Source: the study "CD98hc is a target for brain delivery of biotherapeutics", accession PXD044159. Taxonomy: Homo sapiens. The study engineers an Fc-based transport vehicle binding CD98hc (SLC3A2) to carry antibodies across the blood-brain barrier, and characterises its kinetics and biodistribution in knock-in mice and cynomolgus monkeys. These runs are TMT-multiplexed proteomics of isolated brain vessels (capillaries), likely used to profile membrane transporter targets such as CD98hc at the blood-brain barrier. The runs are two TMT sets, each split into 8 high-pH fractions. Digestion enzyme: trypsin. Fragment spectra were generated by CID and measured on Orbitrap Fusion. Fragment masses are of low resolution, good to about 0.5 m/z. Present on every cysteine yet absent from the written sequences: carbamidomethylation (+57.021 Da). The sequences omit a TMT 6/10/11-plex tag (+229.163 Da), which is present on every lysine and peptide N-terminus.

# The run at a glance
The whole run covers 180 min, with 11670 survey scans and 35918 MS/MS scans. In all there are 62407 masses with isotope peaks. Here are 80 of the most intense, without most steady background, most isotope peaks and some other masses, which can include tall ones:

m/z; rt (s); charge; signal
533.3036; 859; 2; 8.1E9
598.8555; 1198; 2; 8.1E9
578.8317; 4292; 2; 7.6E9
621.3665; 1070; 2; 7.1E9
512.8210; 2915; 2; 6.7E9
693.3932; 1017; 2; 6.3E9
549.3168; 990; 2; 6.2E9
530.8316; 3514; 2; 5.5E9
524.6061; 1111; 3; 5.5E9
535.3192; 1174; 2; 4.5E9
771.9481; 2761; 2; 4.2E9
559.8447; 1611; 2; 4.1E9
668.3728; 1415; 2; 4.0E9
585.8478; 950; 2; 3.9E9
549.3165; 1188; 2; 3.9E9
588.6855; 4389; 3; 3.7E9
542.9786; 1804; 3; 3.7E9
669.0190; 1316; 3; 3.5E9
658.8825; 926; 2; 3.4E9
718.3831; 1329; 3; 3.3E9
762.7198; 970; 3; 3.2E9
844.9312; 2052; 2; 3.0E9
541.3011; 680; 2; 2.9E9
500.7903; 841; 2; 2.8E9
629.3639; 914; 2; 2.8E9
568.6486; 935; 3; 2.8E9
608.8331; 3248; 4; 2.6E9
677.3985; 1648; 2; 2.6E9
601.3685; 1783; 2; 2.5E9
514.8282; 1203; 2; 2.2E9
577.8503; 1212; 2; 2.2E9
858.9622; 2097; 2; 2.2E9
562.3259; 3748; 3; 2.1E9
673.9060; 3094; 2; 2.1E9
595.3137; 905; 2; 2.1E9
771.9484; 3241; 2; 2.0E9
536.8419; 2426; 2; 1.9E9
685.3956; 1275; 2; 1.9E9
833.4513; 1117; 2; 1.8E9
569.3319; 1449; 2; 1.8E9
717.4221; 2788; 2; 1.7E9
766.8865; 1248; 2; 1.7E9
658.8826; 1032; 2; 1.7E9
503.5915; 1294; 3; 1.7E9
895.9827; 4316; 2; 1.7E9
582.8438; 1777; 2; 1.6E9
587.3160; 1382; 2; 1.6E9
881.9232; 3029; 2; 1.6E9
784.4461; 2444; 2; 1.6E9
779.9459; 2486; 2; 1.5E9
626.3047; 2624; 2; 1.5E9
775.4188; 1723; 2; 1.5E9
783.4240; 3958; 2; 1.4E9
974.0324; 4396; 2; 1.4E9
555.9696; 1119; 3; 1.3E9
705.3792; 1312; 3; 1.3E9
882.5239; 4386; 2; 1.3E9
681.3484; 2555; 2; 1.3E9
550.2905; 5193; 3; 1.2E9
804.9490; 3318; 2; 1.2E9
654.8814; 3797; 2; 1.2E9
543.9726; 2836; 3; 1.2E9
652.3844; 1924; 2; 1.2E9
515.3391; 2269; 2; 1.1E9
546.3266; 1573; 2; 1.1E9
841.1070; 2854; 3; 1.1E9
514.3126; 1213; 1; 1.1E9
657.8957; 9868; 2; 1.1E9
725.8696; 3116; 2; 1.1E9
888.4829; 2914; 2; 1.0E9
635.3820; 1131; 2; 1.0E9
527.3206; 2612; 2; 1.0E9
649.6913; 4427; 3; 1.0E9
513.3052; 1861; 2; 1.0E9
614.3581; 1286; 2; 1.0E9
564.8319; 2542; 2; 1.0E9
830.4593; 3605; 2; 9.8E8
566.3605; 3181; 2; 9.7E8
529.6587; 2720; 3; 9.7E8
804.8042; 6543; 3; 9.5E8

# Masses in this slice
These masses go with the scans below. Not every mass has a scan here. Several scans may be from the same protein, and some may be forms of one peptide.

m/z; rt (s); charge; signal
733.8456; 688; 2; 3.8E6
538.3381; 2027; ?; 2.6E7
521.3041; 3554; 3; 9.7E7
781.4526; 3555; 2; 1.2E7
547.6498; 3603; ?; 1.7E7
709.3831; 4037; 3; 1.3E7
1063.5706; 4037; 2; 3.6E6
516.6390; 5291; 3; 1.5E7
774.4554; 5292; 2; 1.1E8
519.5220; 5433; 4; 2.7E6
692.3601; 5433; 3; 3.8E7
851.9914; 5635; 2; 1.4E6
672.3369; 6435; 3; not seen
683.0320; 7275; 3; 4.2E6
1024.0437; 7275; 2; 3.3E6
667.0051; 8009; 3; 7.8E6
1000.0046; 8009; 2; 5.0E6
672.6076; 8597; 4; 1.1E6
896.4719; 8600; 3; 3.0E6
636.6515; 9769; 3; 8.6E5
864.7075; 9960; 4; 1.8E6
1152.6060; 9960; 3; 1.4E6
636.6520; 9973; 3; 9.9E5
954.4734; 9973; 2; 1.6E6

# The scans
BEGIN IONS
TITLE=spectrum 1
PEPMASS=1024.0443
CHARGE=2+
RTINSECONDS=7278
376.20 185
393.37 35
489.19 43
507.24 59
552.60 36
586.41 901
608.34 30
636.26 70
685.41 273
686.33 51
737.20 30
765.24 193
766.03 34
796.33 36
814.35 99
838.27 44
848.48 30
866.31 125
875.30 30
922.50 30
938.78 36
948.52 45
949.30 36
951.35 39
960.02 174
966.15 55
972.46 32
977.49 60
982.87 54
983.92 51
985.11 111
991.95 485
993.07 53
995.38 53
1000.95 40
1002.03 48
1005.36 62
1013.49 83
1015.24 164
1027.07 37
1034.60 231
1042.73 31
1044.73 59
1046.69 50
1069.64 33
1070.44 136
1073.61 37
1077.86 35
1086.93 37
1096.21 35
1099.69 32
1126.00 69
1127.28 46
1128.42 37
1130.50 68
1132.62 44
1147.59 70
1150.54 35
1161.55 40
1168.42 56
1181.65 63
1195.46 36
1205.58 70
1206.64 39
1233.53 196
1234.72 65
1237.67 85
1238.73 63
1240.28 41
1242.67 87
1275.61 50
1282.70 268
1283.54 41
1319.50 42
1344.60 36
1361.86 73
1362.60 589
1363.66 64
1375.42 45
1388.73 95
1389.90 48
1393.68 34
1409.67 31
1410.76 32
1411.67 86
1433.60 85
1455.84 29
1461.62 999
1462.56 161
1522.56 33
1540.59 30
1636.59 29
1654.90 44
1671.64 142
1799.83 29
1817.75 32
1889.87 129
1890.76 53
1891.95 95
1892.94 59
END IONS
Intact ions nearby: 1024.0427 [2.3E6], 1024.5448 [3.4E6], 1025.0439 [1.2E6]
Rank 1: YNEETFGYEVPIK, 99%
From: Malectin (MLEC, Q14165)
Ions assigned: {"y1": 376.20, "b2": 507.24, "y3": 586.41, "a3": 608.34, "b3": 636.26, "y4": 685.41, "y4 iso1": 686.33, "b4": 765.24, "y5": 814.35, "a5": 838.27, "b5-H2O": 848.48, "b5": 866.31, "y6": 977.49, "b6-H2O": 995.38, "b6": 1013.49, "precursor-H2O++": 1015.24, "y7": 1034.60, "b7": 1070.44, "y8": 1181.65, "b8": 1233.53, "b8 iso1": 1234.72, "y9": 1282.70, "y9 iso1": 1283.54, "b9-H2O": 1344.60, "b9": 1362.60, "b9 iso1": 1363.66, "y10-H2O": 1393.68, "y10": 1411.67, "a10": 1433.60, "b10": 1461.62, "b10 iso1": 1462.56, "b11-H2O": 1540.59, "b12": 1671.64}

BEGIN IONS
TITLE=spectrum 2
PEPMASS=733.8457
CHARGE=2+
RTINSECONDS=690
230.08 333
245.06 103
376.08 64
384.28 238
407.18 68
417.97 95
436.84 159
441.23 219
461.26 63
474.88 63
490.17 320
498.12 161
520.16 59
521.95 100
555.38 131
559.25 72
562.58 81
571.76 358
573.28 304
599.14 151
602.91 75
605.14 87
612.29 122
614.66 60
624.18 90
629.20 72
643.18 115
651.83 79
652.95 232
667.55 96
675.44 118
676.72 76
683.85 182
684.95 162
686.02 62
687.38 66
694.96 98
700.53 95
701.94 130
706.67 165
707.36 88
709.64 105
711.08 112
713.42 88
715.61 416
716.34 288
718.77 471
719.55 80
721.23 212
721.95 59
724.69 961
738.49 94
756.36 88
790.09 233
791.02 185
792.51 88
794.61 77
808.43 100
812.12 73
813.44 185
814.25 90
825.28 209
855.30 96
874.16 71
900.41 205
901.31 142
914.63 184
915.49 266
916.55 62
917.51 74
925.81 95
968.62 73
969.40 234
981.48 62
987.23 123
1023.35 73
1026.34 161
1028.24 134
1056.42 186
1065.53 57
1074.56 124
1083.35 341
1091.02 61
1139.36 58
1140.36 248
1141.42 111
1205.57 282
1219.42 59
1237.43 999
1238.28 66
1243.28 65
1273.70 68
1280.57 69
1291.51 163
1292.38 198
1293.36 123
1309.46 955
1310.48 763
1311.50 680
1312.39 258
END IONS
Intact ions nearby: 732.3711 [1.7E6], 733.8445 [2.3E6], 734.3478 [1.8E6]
Rank 1: PGGGGGGSGSSSMSR, 99%
From: Inositol 1,4,5-trisphosphate-gated calcium channel ITPR1 (ITPR1, Q14643)
Ions assigned: {"y2-NH3": 245.06, "y3-NH3": 376.08, "b2": 384.28, "b3": 441.23, "b4": 498.12, "b5": 555.38, "b6": 612.29, "precursor-H2O++": 724.69, "b8": 756.36, "b9": 813.44, "b9 iso1": 814.25, "y9": 855.30, "b10": 900.41, "b10 iso1": 901.31, "y11": 969.40, "y12": 1026.34, "b12-H2O": 1056.42, "y13-H2O": 1065.53, "b12": 1074.56, "y13": 1083.35, "y14": 1140.36, "y14 iso1": 1141.42, "b13": 1205.57}

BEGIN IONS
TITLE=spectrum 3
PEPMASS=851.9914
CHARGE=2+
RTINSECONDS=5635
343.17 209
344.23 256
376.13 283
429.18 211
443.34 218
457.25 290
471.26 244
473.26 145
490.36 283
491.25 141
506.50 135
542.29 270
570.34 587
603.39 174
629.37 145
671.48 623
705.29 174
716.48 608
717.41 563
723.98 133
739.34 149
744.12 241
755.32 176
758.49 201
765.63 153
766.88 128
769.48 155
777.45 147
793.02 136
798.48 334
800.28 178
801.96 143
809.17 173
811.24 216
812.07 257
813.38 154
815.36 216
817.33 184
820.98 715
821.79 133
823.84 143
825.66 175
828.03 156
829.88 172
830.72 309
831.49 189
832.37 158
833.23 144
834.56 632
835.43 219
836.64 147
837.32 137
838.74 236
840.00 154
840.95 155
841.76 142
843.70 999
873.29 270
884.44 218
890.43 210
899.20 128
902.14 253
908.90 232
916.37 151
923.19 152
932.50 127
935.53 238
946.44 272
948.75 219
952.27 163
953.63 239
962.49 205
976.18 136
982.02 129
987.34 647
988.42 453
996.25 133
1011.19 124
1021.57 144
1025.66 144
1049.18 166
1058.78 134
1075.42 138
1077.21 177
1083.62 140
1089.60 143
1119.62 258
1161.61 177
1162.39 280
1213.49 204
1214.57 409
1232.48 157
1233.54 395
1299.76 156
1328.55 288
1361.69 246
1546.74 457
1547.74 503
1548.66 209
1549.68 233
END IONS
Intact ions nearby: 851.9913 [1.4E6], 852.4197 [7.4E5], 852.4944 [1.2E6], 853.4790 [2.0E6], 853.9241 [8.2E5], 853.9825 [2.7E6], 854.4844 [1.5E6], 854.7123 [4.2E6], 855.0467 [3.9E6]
Rank 1: LQASENDLLNK, 99%
From: TBC1 domain family member 1 (TBC1D1, Q86TI0)
Ions assigned: {"b1": 343.17, "y1": 376.13, "a2": 443.34, "b2": 471.26, "y2-NH3 or y6++": 473.26, "y2": 490.36, "b3": 542.29, "y3": 603.39, "b4": 629.37, "y4": 716.48, "b5": 758.49, "b7": 987.34, "b7 iso1": 988.42, "y8": 1161.61, "b9": 1213.49, "y9": 1232.48}

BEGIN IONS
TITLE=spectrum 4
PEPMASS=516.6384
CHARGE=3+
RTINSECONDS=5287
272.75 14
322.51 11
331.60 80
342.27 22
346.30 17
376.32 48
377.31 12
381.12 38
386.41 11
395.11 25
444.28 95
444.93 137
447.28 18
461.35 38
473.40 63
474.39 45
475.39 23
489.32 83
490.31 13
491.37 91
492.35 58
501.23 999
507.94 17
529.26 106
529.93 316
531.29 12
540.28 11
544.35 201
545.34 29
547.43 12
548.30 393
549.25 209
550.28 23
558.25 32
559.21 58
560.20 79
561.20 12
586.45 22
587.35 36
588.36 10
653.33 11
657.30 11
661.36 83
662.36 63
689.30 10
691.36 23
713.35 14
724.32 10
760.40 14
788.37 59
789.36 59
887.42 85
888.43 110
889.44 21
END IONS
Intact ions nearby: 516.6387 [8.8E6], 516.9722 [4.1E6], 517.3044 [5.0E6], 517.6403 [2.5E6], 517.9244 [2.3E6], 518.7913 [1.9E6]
Rank 1: SIGDSVVIGDK, 99%
From: Inositol 1,4,5-trisphosphate-gated calcium channel ITPR1 (ITPR1, Q14643)
Ions assigned: {"y1": 376.32, "y1 iso1": 377.31, "b7++": 444.28, "y2": 491.37, "b8++": 501.23, "b9++": 529.26, "y3": 548.30, "y4": 661.36, "b5": 689.30, "y5": 760.40, "b6": 788.37, "b7": 887.42}

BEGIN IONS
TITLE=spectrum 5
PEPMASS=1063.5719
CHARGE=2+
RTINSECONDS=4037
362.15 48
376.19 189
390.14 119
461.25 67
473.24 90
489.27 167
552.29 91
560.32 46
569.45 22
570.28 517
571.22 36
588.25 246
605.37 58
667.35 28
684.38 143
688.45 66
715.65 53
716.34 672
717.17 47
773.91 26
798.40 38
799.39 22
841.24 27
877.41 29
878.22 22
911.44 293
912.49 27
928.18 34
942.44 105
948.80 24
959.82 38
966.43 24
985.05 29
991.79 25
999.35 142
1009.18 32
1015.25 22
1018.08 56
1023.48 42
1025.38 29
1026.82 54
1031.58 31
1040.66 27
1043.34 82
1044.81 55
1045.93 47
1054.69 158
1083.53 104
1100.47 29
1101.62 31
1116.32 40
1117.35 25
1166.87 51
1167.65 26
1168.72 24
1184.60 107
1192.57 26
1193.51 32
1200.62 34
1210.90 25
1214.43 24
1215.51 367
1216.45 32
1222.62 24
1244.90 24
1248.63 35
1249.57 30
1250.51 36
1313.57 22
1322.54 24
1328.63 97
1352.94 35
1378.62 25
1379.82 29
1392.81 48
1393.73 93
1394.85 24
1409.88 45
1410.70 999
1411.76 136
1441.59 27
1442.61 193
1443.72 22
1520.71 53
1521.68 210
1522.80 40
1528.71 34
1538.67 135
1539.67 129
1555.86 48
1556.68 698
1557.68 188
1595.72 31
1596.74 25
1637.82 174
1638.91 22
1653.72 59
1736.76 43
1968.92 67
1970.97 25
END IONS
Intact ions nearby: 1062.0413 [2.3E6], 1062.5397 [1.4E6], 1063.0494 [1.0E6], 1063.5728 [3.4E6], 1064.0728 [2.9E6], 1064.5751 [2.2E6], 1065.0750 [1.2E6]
Rank 1: CVVQPETGDLNNPPK, 99%
From: Inositol 1,4,5-trisphosphate-gated calcium channel ITPR1 (ITPR1, Q14643)
Ions assigned: {"a1": 362.15, "y1": 376.19, "b1": 390.14, "a2": 461.25, "y2": 473.24, "b2": 489.27, "y3-H2O": 552.29, "a3": 560.32, "y3": 570.28, "b3": 588.25, "y4-NH3": 667.35, "y4": 684.38, "b4": 716.34, "b4 iso1": 717.17, "y5": 798.40, "y5 iso1": 799.39, "y6": 911.44, "y6 iso1": 912.49, "b6": 942.44, "b7-H2O": 1025.38, "b7": 1043.34, "precursor-H2O++": 1054.69, "y8": 1083.53, "b8": 1100.47, "y9": 1184.60, "b9": 1215.51, "b9 iso1": 1216.45, "y10": 1313.57, "b10": 1328.63, "y11-NH3": 1393.73, "y11-NH3 iso1": 1394.85, "y11": 1410.70, "y11 iso1": 1411.76, "b11": 1442.61, "b11 iso1": 1443.72, "y12-H2O": 1520.71, "y12-NH3": 1521.68, "y12-NH3 iso1": 1522.80, "a12": 1528.71, "y12 or b12-H2O": 1538.67, "b12": 1556.68, "b12 iso1": 1557.68, "y13": 1637.82, "y13 iso1": 1638.91, "b13": 1653.72}

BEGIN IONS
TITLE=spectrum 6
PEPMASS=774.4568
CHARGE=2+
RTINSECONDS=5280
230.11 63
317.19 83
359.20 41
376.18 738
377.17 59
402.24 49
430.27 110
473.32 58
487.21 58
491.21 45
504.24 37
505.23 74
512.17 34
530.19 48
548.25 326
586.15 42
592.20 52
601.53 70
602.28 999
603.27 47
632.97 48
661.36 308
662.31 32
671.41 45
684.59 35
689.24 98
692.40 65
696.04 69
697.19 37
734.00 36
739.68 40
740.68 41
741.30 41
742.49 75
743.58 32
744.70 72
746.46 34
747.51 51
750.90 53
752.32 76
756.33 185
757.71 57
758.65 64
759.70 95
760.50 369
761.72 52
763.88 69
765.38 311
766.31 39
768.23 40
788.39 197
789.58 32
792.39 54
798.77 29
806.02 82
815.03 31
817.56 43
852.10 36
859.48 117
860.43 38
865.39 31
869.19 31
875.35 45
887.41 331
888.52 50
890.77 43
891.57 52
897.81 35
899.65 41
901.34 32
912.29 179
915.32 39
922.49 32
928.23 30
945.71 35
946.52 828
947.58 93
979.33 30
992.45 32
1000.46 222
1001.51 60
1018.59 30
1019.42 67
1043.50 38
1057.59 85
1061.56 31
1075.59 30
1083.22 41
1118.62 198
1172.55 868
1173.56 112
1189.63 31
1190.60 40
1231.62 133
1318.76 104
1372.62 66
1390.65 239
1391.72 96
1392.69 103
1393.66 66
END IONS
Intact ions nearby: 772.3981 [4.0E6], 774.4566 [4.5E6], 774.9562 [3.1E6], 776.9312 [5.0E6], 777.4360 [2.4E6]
Same neutral mass as scan 4, in a different charge state and at about the same time. The peaks in common include that scan's b5, b6, b7, y1, y2, y3, y4 and y5.
Rank 1: SIGDSVVIGDK, 99%
From: Inositol 1,4,5-trisphosphate-gated calcium channel ITPR1 (ITPR1, Q14643)
Ions assigned: {"b1": 317.19, "y1-NH3": 359.20, "y1": 376.18, "y1 iso1": 377.17, "a2": 402.24, "b2": 430.27, "y2-H2O": 473.32, "b3": 487.21, "y2": 491.21, "y3": 548.25, "b4": 602.28, "b4 iso1": 603.27, "y4": 661.36, "y4 iso1": 662.31, "b5": 689.24, "y5-H2O": 742.49, "y5-H2O iso1": 743.58, "y5": 760.50, "precursor-H2O++": 765.38, "b6": 788.39, "b6 iso1": 789.58, "y6": 859.48, "y6 iso1": 860.43, "b7": 887.41, "b7 iso1": 888.52, "y7": 946.52, "y7 iso1": 947.58, "b8": 1000.46, "b8 iso1": 1001.51, "y8-H2O": 1043.50, "b9": 1057.59, "y8": 1061.56, "y9": 1118.62, "b10": 1172.55, "b10 iso1": 1173.56, "y10": 1231.62}

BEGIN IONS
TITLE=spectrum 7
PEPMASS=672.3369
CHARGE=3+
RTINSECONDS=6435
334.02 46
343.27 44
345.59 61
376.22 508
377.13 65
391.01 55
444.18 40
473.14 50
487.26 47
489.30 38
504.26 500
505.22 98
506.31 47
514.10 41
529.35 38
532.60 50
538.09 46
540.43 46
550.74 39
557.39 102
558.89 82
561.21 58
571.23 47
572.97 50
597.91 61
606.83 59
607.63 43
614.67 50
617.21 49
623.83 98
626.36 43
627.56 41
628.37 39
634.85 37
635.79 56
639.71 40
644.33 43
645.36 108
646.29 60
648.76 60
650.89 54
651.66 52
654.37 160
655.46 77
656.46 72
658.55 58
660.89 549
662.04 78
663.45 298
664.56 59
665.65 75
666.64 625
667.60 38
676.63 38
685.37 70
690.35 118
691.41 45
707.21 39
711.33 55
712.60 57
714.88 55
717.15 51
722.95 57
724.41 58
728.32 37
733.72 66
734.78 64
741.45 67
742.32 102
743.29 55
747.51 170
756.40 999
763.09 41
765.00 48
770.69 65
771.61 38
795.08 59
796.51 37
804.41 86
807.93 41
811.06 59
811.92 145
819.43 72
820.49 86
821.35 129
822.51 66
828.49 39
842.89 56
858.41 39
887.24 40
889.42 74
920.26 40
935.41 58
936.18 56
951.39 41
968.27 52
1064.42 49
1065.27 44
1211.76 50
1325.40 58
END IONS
Rank 1: SEDLFNEM[Oxidation]NWQK, 99%
From: Inositol 1,4,5-trisphosphate-gated calcium channel ITPR1 (ITPR1, Q14643)
Ions assigned: {"y1": 376.22, "y1 iso1": 377.13, "y2-NH3": 487.26, "y2": 504.26, "y2 iso1": 505.22, "b3": 561.21, "b9-H2O++": 654.37, "b9++": 663.45, "precursor-H2O+++": 666.64, "y3": 690.35, "y3 iso1": 691.41, "b10-H2O++": 747.51, "b10++": 756.40, "y4": 804.41, "b11++": 820.49, "b5": 821.35, "b5 iso1": 822.51, "b6": 935.41, "y5": 951.39, "b7": 1064.42}

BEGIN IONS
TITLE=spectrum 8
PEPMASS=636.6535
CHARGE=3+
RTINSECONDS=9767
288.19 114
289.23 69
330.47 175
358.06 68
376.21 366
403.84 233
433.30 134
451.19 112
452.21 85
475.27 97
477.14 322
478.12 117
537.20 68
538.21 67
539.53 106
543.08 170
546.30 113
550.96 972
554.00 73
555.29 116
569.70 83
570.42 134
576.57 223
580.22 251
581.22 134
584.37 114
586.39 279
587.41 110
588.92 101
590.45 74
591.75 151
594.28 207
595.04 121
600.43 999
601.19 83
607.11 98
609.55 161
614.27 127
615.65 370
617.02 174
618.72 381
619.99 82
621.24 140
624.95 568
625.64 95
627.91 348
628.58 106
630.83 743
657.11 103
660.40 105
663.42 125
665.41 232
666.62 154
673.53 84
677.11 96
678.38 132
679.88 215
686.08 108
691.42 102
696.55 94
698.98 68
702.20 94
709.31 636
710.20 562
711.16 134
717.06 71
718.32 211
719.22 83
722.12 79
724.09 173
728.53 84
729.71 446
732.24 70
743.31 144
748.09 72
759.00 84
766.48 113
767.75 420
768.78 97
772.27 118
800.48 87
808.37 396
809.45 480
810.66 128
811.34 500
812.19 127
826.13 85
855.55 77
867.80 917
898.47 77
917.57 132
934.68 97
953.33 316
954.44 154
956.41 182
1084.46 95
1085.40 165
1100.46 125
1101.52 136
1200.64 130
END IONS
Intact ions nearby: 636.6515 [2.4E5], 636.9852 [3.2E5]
Rank 1: FAQTM[Oxidation]EFVEEYLR, 99%
From: Inositol 1,4,5-trisphosphate-gated calcium channel ITPR1 (ITPR1, Q14643)
Ions assigned: {"y2": 288.19, "y3": 451.19, "b6++": 477.14, "b7++": 550.96, "y4": 580.22, "b8++": 600.43, "precursor-H2O+++": 630.83, "y5": 709.31, "b10++": 729.71, "y12++": 766.48, "y6": 808.37, "b11++": 811.34, "b12++": 867.80, "b6": 953.33, "b6 iso1": 954.44, "y8": 1084.46, "b7": 1100.46}

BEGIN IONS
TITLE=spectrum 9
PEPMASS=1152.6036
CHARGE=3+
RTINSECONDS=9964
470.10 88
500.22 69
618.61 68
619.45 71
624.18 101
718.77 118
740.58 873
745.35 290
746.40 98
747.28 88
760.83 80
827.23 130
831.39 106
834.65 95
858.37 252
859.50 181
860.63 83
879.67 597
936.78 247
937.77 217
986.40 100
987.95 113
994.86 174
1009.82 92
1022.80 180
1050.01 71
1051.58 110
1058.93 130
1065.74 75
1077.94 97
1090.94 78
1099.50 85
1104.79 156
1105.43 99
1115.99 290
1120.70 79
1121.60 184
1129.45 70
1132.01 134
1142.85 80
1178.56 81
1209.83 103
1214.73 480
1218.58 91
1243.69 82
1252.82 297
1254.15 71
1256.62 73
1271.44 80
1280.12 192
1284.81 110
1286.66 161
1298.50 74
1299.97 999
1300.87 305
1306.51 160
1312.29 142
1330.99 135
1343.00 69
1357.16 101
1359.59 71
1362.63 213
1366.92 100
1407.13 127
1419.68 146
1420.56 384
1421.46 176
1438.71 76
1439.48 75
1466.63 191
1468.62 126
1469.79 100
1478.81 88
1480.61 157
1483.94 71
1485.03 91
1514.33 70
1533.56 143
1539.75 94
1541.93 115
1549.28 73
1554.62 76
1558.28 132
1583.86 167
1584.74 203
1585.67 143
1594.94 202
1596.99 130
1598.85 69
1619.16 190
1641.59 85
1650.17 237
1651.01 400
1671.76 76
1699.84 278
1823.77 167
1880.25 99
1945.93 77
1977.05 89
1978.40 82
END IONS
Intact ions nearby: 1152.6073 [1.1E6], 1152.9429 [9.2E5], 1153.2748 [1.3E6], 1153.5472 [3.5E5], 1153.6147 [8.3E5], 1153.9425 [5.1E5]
Rank 1: LWSEIPSEIAIDDYDSSGASKDEIK, 99%
From: Inositol 1,4,5-trisphosphate-gated calcium channel ITPR1 (ITPR1, Q14643)
Ions assigned: {"y10++": 740.58, "b4": 745.35, "b4 iso1": 746.40, "y19+++": 834.65, "b5": 858.37, "y12++": 879.67, "y14++": 994.86, "b18++": 1104.79, "a9": 1256.62, "b9": 1284.81, "y20++": 1299.97, "b21++": 1362.63, "b22++": 1419.68, "y22++": 1420.56, "b11": 1468.62, "b11 iso1": 1469.79, "b12": 1583.86, "b12 iso1": 1584.74, "y11": 1594.94, "b15": 1977.05}

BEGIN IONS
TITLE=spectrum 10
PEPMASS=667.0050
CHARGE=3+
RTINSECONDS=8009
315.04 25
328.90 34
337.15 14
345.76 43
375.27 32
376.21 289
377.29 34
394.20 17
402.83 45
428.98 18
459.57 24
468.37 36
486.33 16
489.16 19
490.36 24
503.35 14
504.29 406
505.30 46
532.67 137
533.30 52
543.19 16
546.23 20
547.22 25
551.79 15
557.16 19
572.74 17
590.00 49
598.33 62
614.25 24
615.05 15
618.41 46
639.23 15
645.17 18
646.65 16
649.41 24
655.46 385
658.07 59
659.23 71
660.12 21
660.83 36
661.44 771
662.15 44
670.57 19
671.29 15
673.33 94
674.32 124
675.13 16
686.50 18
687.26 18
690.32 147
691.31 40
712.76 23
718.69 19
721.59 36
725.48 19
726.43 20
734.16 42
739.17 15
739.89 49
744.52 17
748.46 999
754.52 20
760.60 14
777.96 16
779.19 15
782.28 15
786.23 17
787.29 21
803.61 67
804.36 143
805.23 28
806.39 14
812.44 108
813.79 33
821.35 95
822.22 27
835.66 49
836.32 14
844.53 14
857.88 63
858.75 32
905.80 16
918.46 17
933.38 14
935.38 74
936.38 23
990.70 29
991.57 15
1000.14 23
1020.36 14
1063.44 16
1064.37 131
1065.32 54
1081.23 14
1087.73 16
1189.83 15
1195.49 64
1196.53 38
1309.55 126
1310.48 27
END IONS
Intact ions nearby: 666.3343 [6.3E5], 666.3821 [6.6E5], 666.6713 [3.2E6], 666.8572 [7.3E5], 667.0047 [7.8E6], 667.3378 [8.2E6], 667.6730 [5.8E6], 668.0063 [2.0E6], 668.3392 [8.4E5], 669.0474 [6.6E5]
Compared with scan 7, the neutral mass is about 16.00 Da lighter. The peaks in common include that scan's b5, y1, y2, y3 and y4. Shifted by that mass, divided by the ion's charge: that scan's b9++ to 655.46, b10++ to 748.46, b11++ to 812.44.
Rank 1: SEDLFNEMNWQK, 99%
From: Inositol 1,4,5-trisphosphate-gated calcium channel ITPR1 (ITPR1, Q14643)
Ions assigned: {"y3++": 345.76, "y1": 376.21, "y1 iso1": 377.29, "y2": 504.29, "y2 iso1": 505.30, "y6++ or b7++": 532.67, "b8++": 598.33, "b9++": 655.46, "y3-NH3": 673.33, "b4": 674.32, "b4 iso1": 675.13, "y3": 690.32, "y3 iso1": 691.31, "b10++": 748.46, "y4": 804.36, "y4 iso1": 805.23, "b11++": 812.44, "b5": 821.35, "b5 iso1": 822.22, "y6 or b7": 1064.37, "b8": 1195.49, "b8 iso1": 1196.53, "b9": 1309.55, "b9 iso1": 1310.48}

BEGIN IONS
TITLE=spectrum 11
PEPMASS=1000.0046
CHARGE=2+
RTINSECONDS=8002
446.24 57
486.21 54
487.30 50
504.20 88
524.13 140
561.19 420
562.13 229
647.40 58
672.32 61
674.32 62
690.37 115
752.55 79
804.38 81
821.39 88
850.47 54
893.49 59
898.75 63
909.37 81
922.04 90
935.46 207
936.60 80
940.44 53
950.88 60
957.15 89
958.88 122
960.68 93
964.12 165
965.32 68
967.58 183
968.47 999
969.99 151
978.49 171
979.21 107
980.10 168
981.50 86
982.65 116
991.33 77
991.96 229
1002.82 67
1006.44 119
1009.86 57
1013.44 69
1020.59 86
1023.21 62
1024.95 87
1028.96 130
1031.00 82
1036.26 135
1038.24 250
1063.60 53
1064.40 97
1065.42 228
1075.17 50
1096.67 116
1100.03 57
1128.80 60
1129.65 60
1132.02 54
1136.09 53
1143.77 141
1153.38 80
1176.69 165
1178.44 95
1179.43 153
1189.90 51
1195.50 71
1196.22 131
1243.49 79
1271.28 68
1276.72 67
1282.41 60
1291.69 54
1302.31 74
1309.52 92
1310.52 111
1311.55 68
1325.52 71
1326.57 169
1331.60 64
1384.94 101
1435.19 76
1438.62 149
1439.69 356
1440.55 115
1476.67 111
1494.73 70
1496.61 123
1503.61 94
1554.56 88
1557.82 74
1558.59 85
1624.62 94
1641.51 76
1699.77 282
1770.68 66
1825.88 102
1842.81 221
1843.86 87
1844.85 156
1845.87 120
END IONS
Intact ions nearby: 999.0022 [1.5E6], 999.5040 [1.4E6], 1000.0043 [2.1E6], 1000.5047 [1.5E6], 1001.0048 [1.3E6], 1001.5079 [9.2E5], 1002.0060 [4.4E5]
Same neutral mass as scan 10, in a different charge state and at about the same time. The peaks in common include scan 10's b4, b5, b8, b9, y2, y3 and y4.
Rank 1: SEDLFNEMNWQK, 90%
From: Inositol 1,4,5-trisphosphate-gated calcium channel ITPR1 (ITPR1, Q14643)
Ions assigned: {"b2": 446.24, "y2-H2O": 486.21, "y2": 504.20, "b3": 561.19, "y3-H2O": 672.32, "b4": 674.32, "y3": 690.37, "y4": 804.38, "b5": 821.39, "y5 or b6": 935.46, "y6 or b7": 1064.40, "y7 or b8-NH3": 1178.44, "b8": 1195.50, "b9-H2O": 1291.69, "b9": 1309.52, "y8": 1325.52, "y9": 1438.62}

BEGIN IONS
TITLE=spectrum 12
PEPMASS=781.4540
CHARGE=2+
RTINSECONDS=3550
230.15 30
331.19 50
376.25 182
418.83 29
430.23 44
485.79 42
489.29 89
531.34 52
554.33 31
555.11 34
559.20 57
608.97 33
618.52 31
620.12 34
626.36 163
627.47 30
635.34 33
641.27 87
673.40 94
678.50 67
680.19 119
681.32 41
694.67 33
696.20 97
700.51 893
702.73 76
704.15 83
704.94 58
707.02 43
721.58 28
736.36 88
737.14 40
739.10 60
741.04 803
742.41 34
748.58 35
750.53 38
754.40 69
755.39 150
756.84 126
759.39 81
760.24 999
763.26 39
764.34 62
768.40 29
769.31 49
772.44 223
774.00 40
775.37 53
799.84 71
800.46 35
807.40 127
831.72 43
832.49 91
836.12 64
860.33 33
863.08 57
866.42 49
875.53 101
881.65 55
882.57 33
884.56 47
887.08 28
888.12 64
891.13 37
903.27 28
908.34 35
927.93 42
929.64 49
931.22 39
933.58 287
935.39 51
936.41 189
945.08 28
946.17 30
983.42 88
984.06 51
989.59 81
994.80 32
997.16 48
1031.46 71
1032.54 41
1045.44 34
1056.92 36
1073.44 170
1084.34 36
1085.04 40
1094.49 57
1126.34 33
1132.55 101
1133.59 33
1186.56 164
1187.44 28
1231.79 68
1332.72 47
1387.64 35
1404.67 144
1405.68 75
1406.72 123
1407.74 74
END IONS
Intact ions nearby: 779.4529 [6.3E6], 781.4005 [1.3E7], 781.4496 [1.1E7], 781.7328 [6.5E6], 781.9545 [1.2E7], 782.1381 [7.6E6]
Rank 1: TVTFEEHIK, 99%
From: Inositol 1,4,5-trisphosphate-gated calcium channel ITPR1 (ITPR1, Q14643)
Ions assigned: {"b1": 331.19, "y1": 376.25, "b2": 430.23, "y2": 489.29, "b3": 531.34, "y3": 626.36, "y3 iso1": 627.47, "y4": 755.39, "precursor-H2O++": 772.44, "b5": 807.40, "y5-H2O": 866.42, "b6": 936.41, "y6": 1031.46, "y6 iso1": 1032.54, "b7": 1073.44, "y7": 1132.55, "y7 iso1": 1133.59, "b8": 1186.56, "b8 iso1": 1187.44}

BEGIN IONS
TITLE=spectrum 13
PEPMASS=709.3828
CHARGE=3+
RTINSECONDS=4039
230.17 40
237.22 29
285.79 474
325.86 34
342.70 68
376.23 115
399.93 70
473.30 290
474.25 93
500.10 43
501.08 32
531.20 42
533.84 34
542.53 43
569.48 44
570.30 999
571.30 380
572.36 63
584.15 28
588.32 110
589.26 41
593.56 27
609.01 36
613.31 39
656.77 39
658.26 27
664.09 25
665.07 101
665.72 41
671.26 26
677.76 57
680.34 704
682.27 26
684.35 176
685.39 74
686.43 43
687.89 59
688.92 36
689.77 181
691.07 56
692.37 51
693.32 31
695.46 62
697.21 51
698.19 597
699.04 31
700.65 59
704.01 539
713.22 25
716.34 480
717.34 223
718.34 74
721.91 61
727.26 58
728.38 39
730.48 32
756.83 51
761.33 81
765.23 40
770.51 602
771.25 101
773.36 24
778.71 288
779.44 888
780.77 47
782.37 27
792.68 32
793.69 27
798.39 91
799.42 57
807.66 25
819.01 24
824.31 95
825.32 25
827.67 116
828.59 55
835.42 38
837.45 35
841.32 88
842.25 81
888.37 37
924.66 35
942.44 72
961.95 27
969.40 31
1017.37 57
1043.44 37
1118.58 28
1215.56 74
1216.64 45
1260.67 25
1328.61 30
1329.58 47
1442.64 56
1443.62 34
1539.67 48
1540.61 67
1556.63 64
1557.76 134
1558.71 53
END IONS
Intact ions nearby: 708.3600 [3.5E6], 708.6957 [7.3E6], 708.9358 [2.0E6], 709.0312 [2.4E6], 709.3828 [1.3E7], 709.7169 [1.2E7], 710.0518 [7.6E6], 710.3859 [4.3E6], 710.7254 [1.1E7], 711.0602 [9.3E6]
The same neutral mass as scan 5, in a different charge state and at about the same time. The peaks in common include scan 5's b10, b11, b12, y1, y2, y3, y4 and y5.
Rank 1: CVVQPETGDLNNPPK, 99%
From: Inositol 1,4,5-trisphosphate-gated calcium channel ITPR1 (ITPR1, Q14643)
Ions assigned: {"y3++": 285.79, "y4++": 342.70, "y1": 376.23, "y2": 473.30, "y2 iso1": 474.25, "y3": 570.30, "y3 iso1": 571.30, "b3": 588.32, "b3 iso1": 589.26, "b10++": 665.07, "y4": 684.35, "y4 iso1": 685.39, "b4": 716.34, "b4 iso1": 717.34, "b11++": 721.91, "y12-NH3++ or y12-H2O++": 761.33, "b12++": 778.71, "y5": 798.39, "y5 iso1": 799.42, "b13++": 827.67, "b6": 942.44, "b7": 1043.44, "b9": 1215.56, "b9 iso1": 1216.64, "b10": 1328.61, "b11": 1442.64, "b11 iso1": 1443.62, "b12": 1556.63}

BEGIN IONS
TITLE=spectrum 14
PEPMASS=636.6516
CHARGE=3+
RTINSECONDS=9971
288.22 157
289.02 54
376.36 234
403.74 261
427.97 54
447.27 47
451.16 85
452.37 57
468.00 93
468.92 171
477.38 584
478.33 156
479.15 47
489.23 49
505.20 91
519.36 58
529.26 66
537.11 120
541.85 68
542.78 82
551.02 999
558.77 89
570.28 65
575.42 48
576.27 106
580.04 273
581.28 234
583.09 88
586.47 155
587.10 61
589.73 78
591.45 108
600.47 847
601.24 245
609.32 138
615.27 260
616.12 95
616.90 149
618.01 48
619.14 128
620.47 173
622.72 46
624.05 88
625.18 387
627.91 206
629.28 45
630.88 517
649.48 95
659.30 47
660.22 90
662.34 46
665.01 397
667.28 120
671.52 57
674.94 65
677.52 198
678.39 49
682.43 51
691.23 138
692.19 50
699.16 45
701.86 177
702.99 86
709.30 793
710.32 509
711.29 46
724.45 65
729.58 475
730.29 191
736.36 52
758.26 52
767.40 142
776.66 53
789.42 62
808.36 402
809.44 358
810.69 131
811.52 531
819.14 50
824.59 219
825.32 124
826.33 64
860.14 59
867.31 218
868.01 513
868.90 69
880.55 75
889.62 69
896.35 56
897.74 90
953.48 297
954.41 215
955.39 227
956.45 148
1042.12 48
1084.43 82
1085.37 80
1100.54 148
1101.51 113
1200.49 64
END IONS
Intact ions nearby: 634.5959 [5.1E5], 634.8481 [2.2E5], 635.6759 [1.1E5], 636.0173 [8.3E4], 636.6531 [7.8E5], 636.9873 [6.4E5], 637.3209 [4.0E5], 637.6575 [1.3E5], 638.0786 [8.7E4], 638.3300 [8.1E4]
Same precursor as scan 8, but 3 min later. The peaks in common include that scan's b8++, b10++, b12++, y2, y3, y5, y6 and y8.
Rank 1: FAQTM[Oxidation]EFVEEYLR, 99%
From: Inositol 1,4,5-trisphosphate-gated calcium channel ITPR1 (ITPR1, Q14643)
Ions assigned: {"y2": 288.22, "y3": 451.16, "b6++": 477.38, "y8++": 542.78, "b7++": 551.02, "b3": 576.27, "b8-H2O++": 591.45, "b8++": 600.47, "precursor-H2O+++": 630.88, "b4-H2O": 659.30, "b4-NH3": 660.22, "b9++": 665.01, "y10++": 667.28, "b4": 677.52, "b4 iso1": 678.39, "y5-H2O": 691.23, "y5-H2O iso1": 692.19, "y5": 709.30, "b10++": 729.58, "y6": 808.36, "b12++": 867.31, "b6": 953.48, "b6 iso1": 954.41, "y7": 955.39, "y7 iso1": 956.45, "y8": 1084.43, "b7": 1100.54, "b7 iso1": 1101.51}

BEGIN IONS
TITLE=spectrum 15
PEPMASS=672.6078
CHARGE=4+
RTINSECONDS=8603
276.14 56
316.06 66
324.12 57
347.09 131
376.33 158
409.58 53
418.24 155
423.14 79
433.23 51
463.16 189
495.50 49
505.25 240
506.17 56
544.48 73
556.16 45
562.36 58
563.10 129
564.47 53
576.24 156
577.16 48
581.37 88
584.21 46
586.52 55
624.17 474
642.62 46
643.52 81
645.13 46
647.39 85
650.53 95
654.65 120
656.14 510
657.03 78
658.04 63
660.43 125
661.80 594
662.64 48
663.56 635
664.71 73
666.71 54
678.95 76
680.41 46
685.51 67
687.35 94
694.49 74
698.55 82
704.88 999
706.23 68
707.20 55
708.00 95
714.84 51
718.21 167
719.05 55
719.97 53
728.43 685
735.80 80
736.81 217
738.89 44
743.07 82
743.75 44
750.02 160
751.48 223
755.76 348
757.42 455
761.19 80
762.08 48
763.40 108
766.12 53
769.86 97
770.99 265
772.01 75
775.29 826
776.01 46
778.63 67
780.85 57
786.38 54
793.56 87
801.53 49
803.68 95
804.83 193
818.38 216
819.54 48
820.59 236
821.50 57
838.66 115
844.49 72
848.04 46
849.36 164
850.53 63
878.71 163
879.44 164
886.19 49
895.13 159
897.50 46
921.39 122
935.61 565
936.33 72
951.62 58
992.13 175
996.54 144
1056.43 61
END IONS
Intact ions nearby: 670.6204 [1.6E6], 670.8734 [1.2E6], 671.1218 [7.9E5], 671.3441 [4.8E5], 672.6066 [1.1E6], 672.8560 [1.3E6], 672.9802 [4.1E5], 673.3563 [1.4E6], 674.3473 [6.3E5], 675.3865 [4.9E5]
Rank 1: EPTTQITEEVRDQLLEASAATR, 99%
From: Inositol 1,4,5-trisphosphate-gated calcium channel ITPR1 (ITPR1, Q14643)
Ions assigned: {"y2": 276.14, "y3": 347.09, "y4": 418.24, "y5": 505.25, "y5 iso1": 506.17, "y6": 576.24, "y6 iso1": 577.16, "y7-H2O": 687.35, "b11++": 757.42, "b5": 786.38, "y8": 818.38, "y8 iso1": 819.54, "y15++": 844.49, "b13++": 879.44, "y16++": 895.13, "b14++": 935.61, "y17++": 951.62, "b15++": 992.13}

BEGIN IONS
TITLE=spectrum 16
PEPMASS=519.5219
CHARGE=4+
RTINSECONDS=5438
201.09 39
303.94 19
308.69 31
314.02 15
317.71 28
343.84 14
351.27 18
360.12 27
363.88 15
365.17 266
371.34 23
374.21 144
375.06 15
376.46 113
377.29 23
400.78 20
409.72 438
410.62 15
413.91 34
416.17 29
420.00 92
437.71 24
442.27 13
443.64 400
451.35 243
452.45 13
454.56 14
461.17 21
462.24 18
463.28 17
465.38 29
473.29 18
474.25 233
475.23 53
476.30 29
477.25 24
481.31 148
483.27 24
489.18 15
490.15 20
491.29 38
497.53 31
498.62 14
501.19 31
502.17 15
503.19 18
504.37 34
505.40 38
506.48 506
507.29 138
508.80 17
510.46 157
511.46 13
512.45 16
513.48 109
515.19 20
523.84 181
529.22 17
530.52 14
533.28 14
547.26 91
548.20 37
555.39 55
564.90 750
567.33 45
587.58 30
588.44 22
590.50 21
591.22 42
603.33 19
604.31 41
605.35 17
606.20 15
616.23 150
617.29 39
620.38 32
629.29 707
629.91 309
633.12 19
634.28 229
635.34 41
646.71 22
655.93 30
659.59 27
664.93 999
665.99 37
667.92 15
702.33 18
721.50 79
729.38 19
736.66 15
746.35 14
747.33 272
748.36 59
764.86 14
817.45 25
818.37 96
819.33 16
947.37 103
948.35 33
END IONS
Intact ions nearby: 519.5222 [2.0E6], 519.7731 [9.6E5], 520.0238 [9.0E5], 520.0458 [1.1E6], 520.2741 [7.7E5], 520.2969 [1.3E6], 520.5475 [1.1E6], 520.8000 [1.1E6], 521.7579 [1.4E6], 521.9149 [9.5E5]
Rank 1: GEMSLAEVQCHLDK, 99%
From: Inositol 1,4,5-trisphosphate-gated calcium channel ITPR1 (ITPR1, Q14643)
Ions assigned: {"b5++": 374.21, "b6++": 409.72, "b2": 416.17, "y8+++": 420.00, "y9+++": 443.64, "y5++": 451.35, "b7++ or y2-NH3": 474.25, "y10+++": 481.31, "y2": 491.29, "y11+++": 510.46, "b8++": 523.84, "b3": 547.26, "b3 iso1": 548.20, "y7++": 564.90, "y3": 604.31, "y3 iso1": 605.35, "b4-H2O": 616.23, "b4-H2O iso1": 617.29, "y8++": 629.29, "b4": 634.28, "b4 iso1": 635.34, "y9++": 664.93, "y10++": 721.50, "b5": 747.33, "b5 iso1": 748.36, "b6": 818.37, "b6 iso1": 819.33, "b7": 947.37, "b7 iso1": 948.35}

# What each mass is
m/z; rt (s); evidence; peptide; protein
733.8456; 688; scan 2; PGGGGGGSGSSSMSR; ITPR1
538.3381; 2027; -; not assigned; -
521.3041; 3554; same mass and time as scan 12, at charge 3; TVTFEEHIK; ITPR1
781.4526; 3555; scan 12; TVTFEEHIK; ITPR1
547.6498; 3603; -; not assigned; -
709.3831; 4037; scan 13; CVVQPETGDLNNPPK; ITPR1
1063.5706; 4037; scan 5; CVVQPETGDLNNPPK; ITPR1
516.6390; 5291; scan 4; SIGDSVVIGDK; ITPR1
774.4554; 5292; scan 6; SIGDSVVIGDK; ITPR1
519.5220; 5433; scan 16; GEMSLAEVQCHLDK; ITPR1
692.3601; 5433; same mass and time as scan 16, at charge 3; GEMSLAEVQCHLDK; ITPR1
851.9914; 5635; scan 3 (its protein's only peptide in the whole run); LQASENDLLNK; TBC1D1 (rests on one peptide)
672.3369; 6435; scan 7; SEDLFNEM[Oxidation]NWQK; ITPR1
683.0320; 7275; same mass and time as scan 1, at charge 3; YNEETFGYEVPIK; MLEC
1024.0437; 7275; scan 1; YNEETFGYEVPIK; MLEC
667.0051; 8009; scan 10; SEDLFNEMNWQK; ITPR1
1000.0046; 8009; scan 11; SEDLFNEMNWQK; ITPR1
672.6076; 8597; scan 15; EPTTQITEEVRDQLLEASAATR; ITPR1
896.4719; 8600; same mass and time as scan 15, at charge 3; EPTTQITEEVRDQLLEASAATR; ITPR1
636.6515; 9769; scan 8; FAQTM[Oxidation]EFVEEYLR; ITPR1
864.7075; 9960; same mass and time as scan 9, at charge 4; LWSEIPSEIAIDDYDSSGASKDEIK; ITPR1
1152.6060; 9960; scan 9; LWSEIPSEIAIDDYDSSGASKDEIK; ITPR1
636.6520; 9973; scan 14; FAQTM[Oxidation]EFVEEYLR; ITPR1
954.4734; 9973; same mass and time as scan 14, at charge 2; FAQTM[Oxidation]EFVEEYLR; ITPR1

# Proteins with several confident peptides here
- Scans 2, 4, 5, 6, 7, 8, 9, 10, 11, 12, 13, 14, 15 and 16: 9 peptides of Inositol 1,4,5-trisphosphate-gated calcium channel ITPR1 (ITPR1, Q14643). These scans cover residues 37-51, 171-181, 807-831, 834-846, 1781-1809, 1911-1932, 2255-2266 and 2633-2641 of its 2758 residues.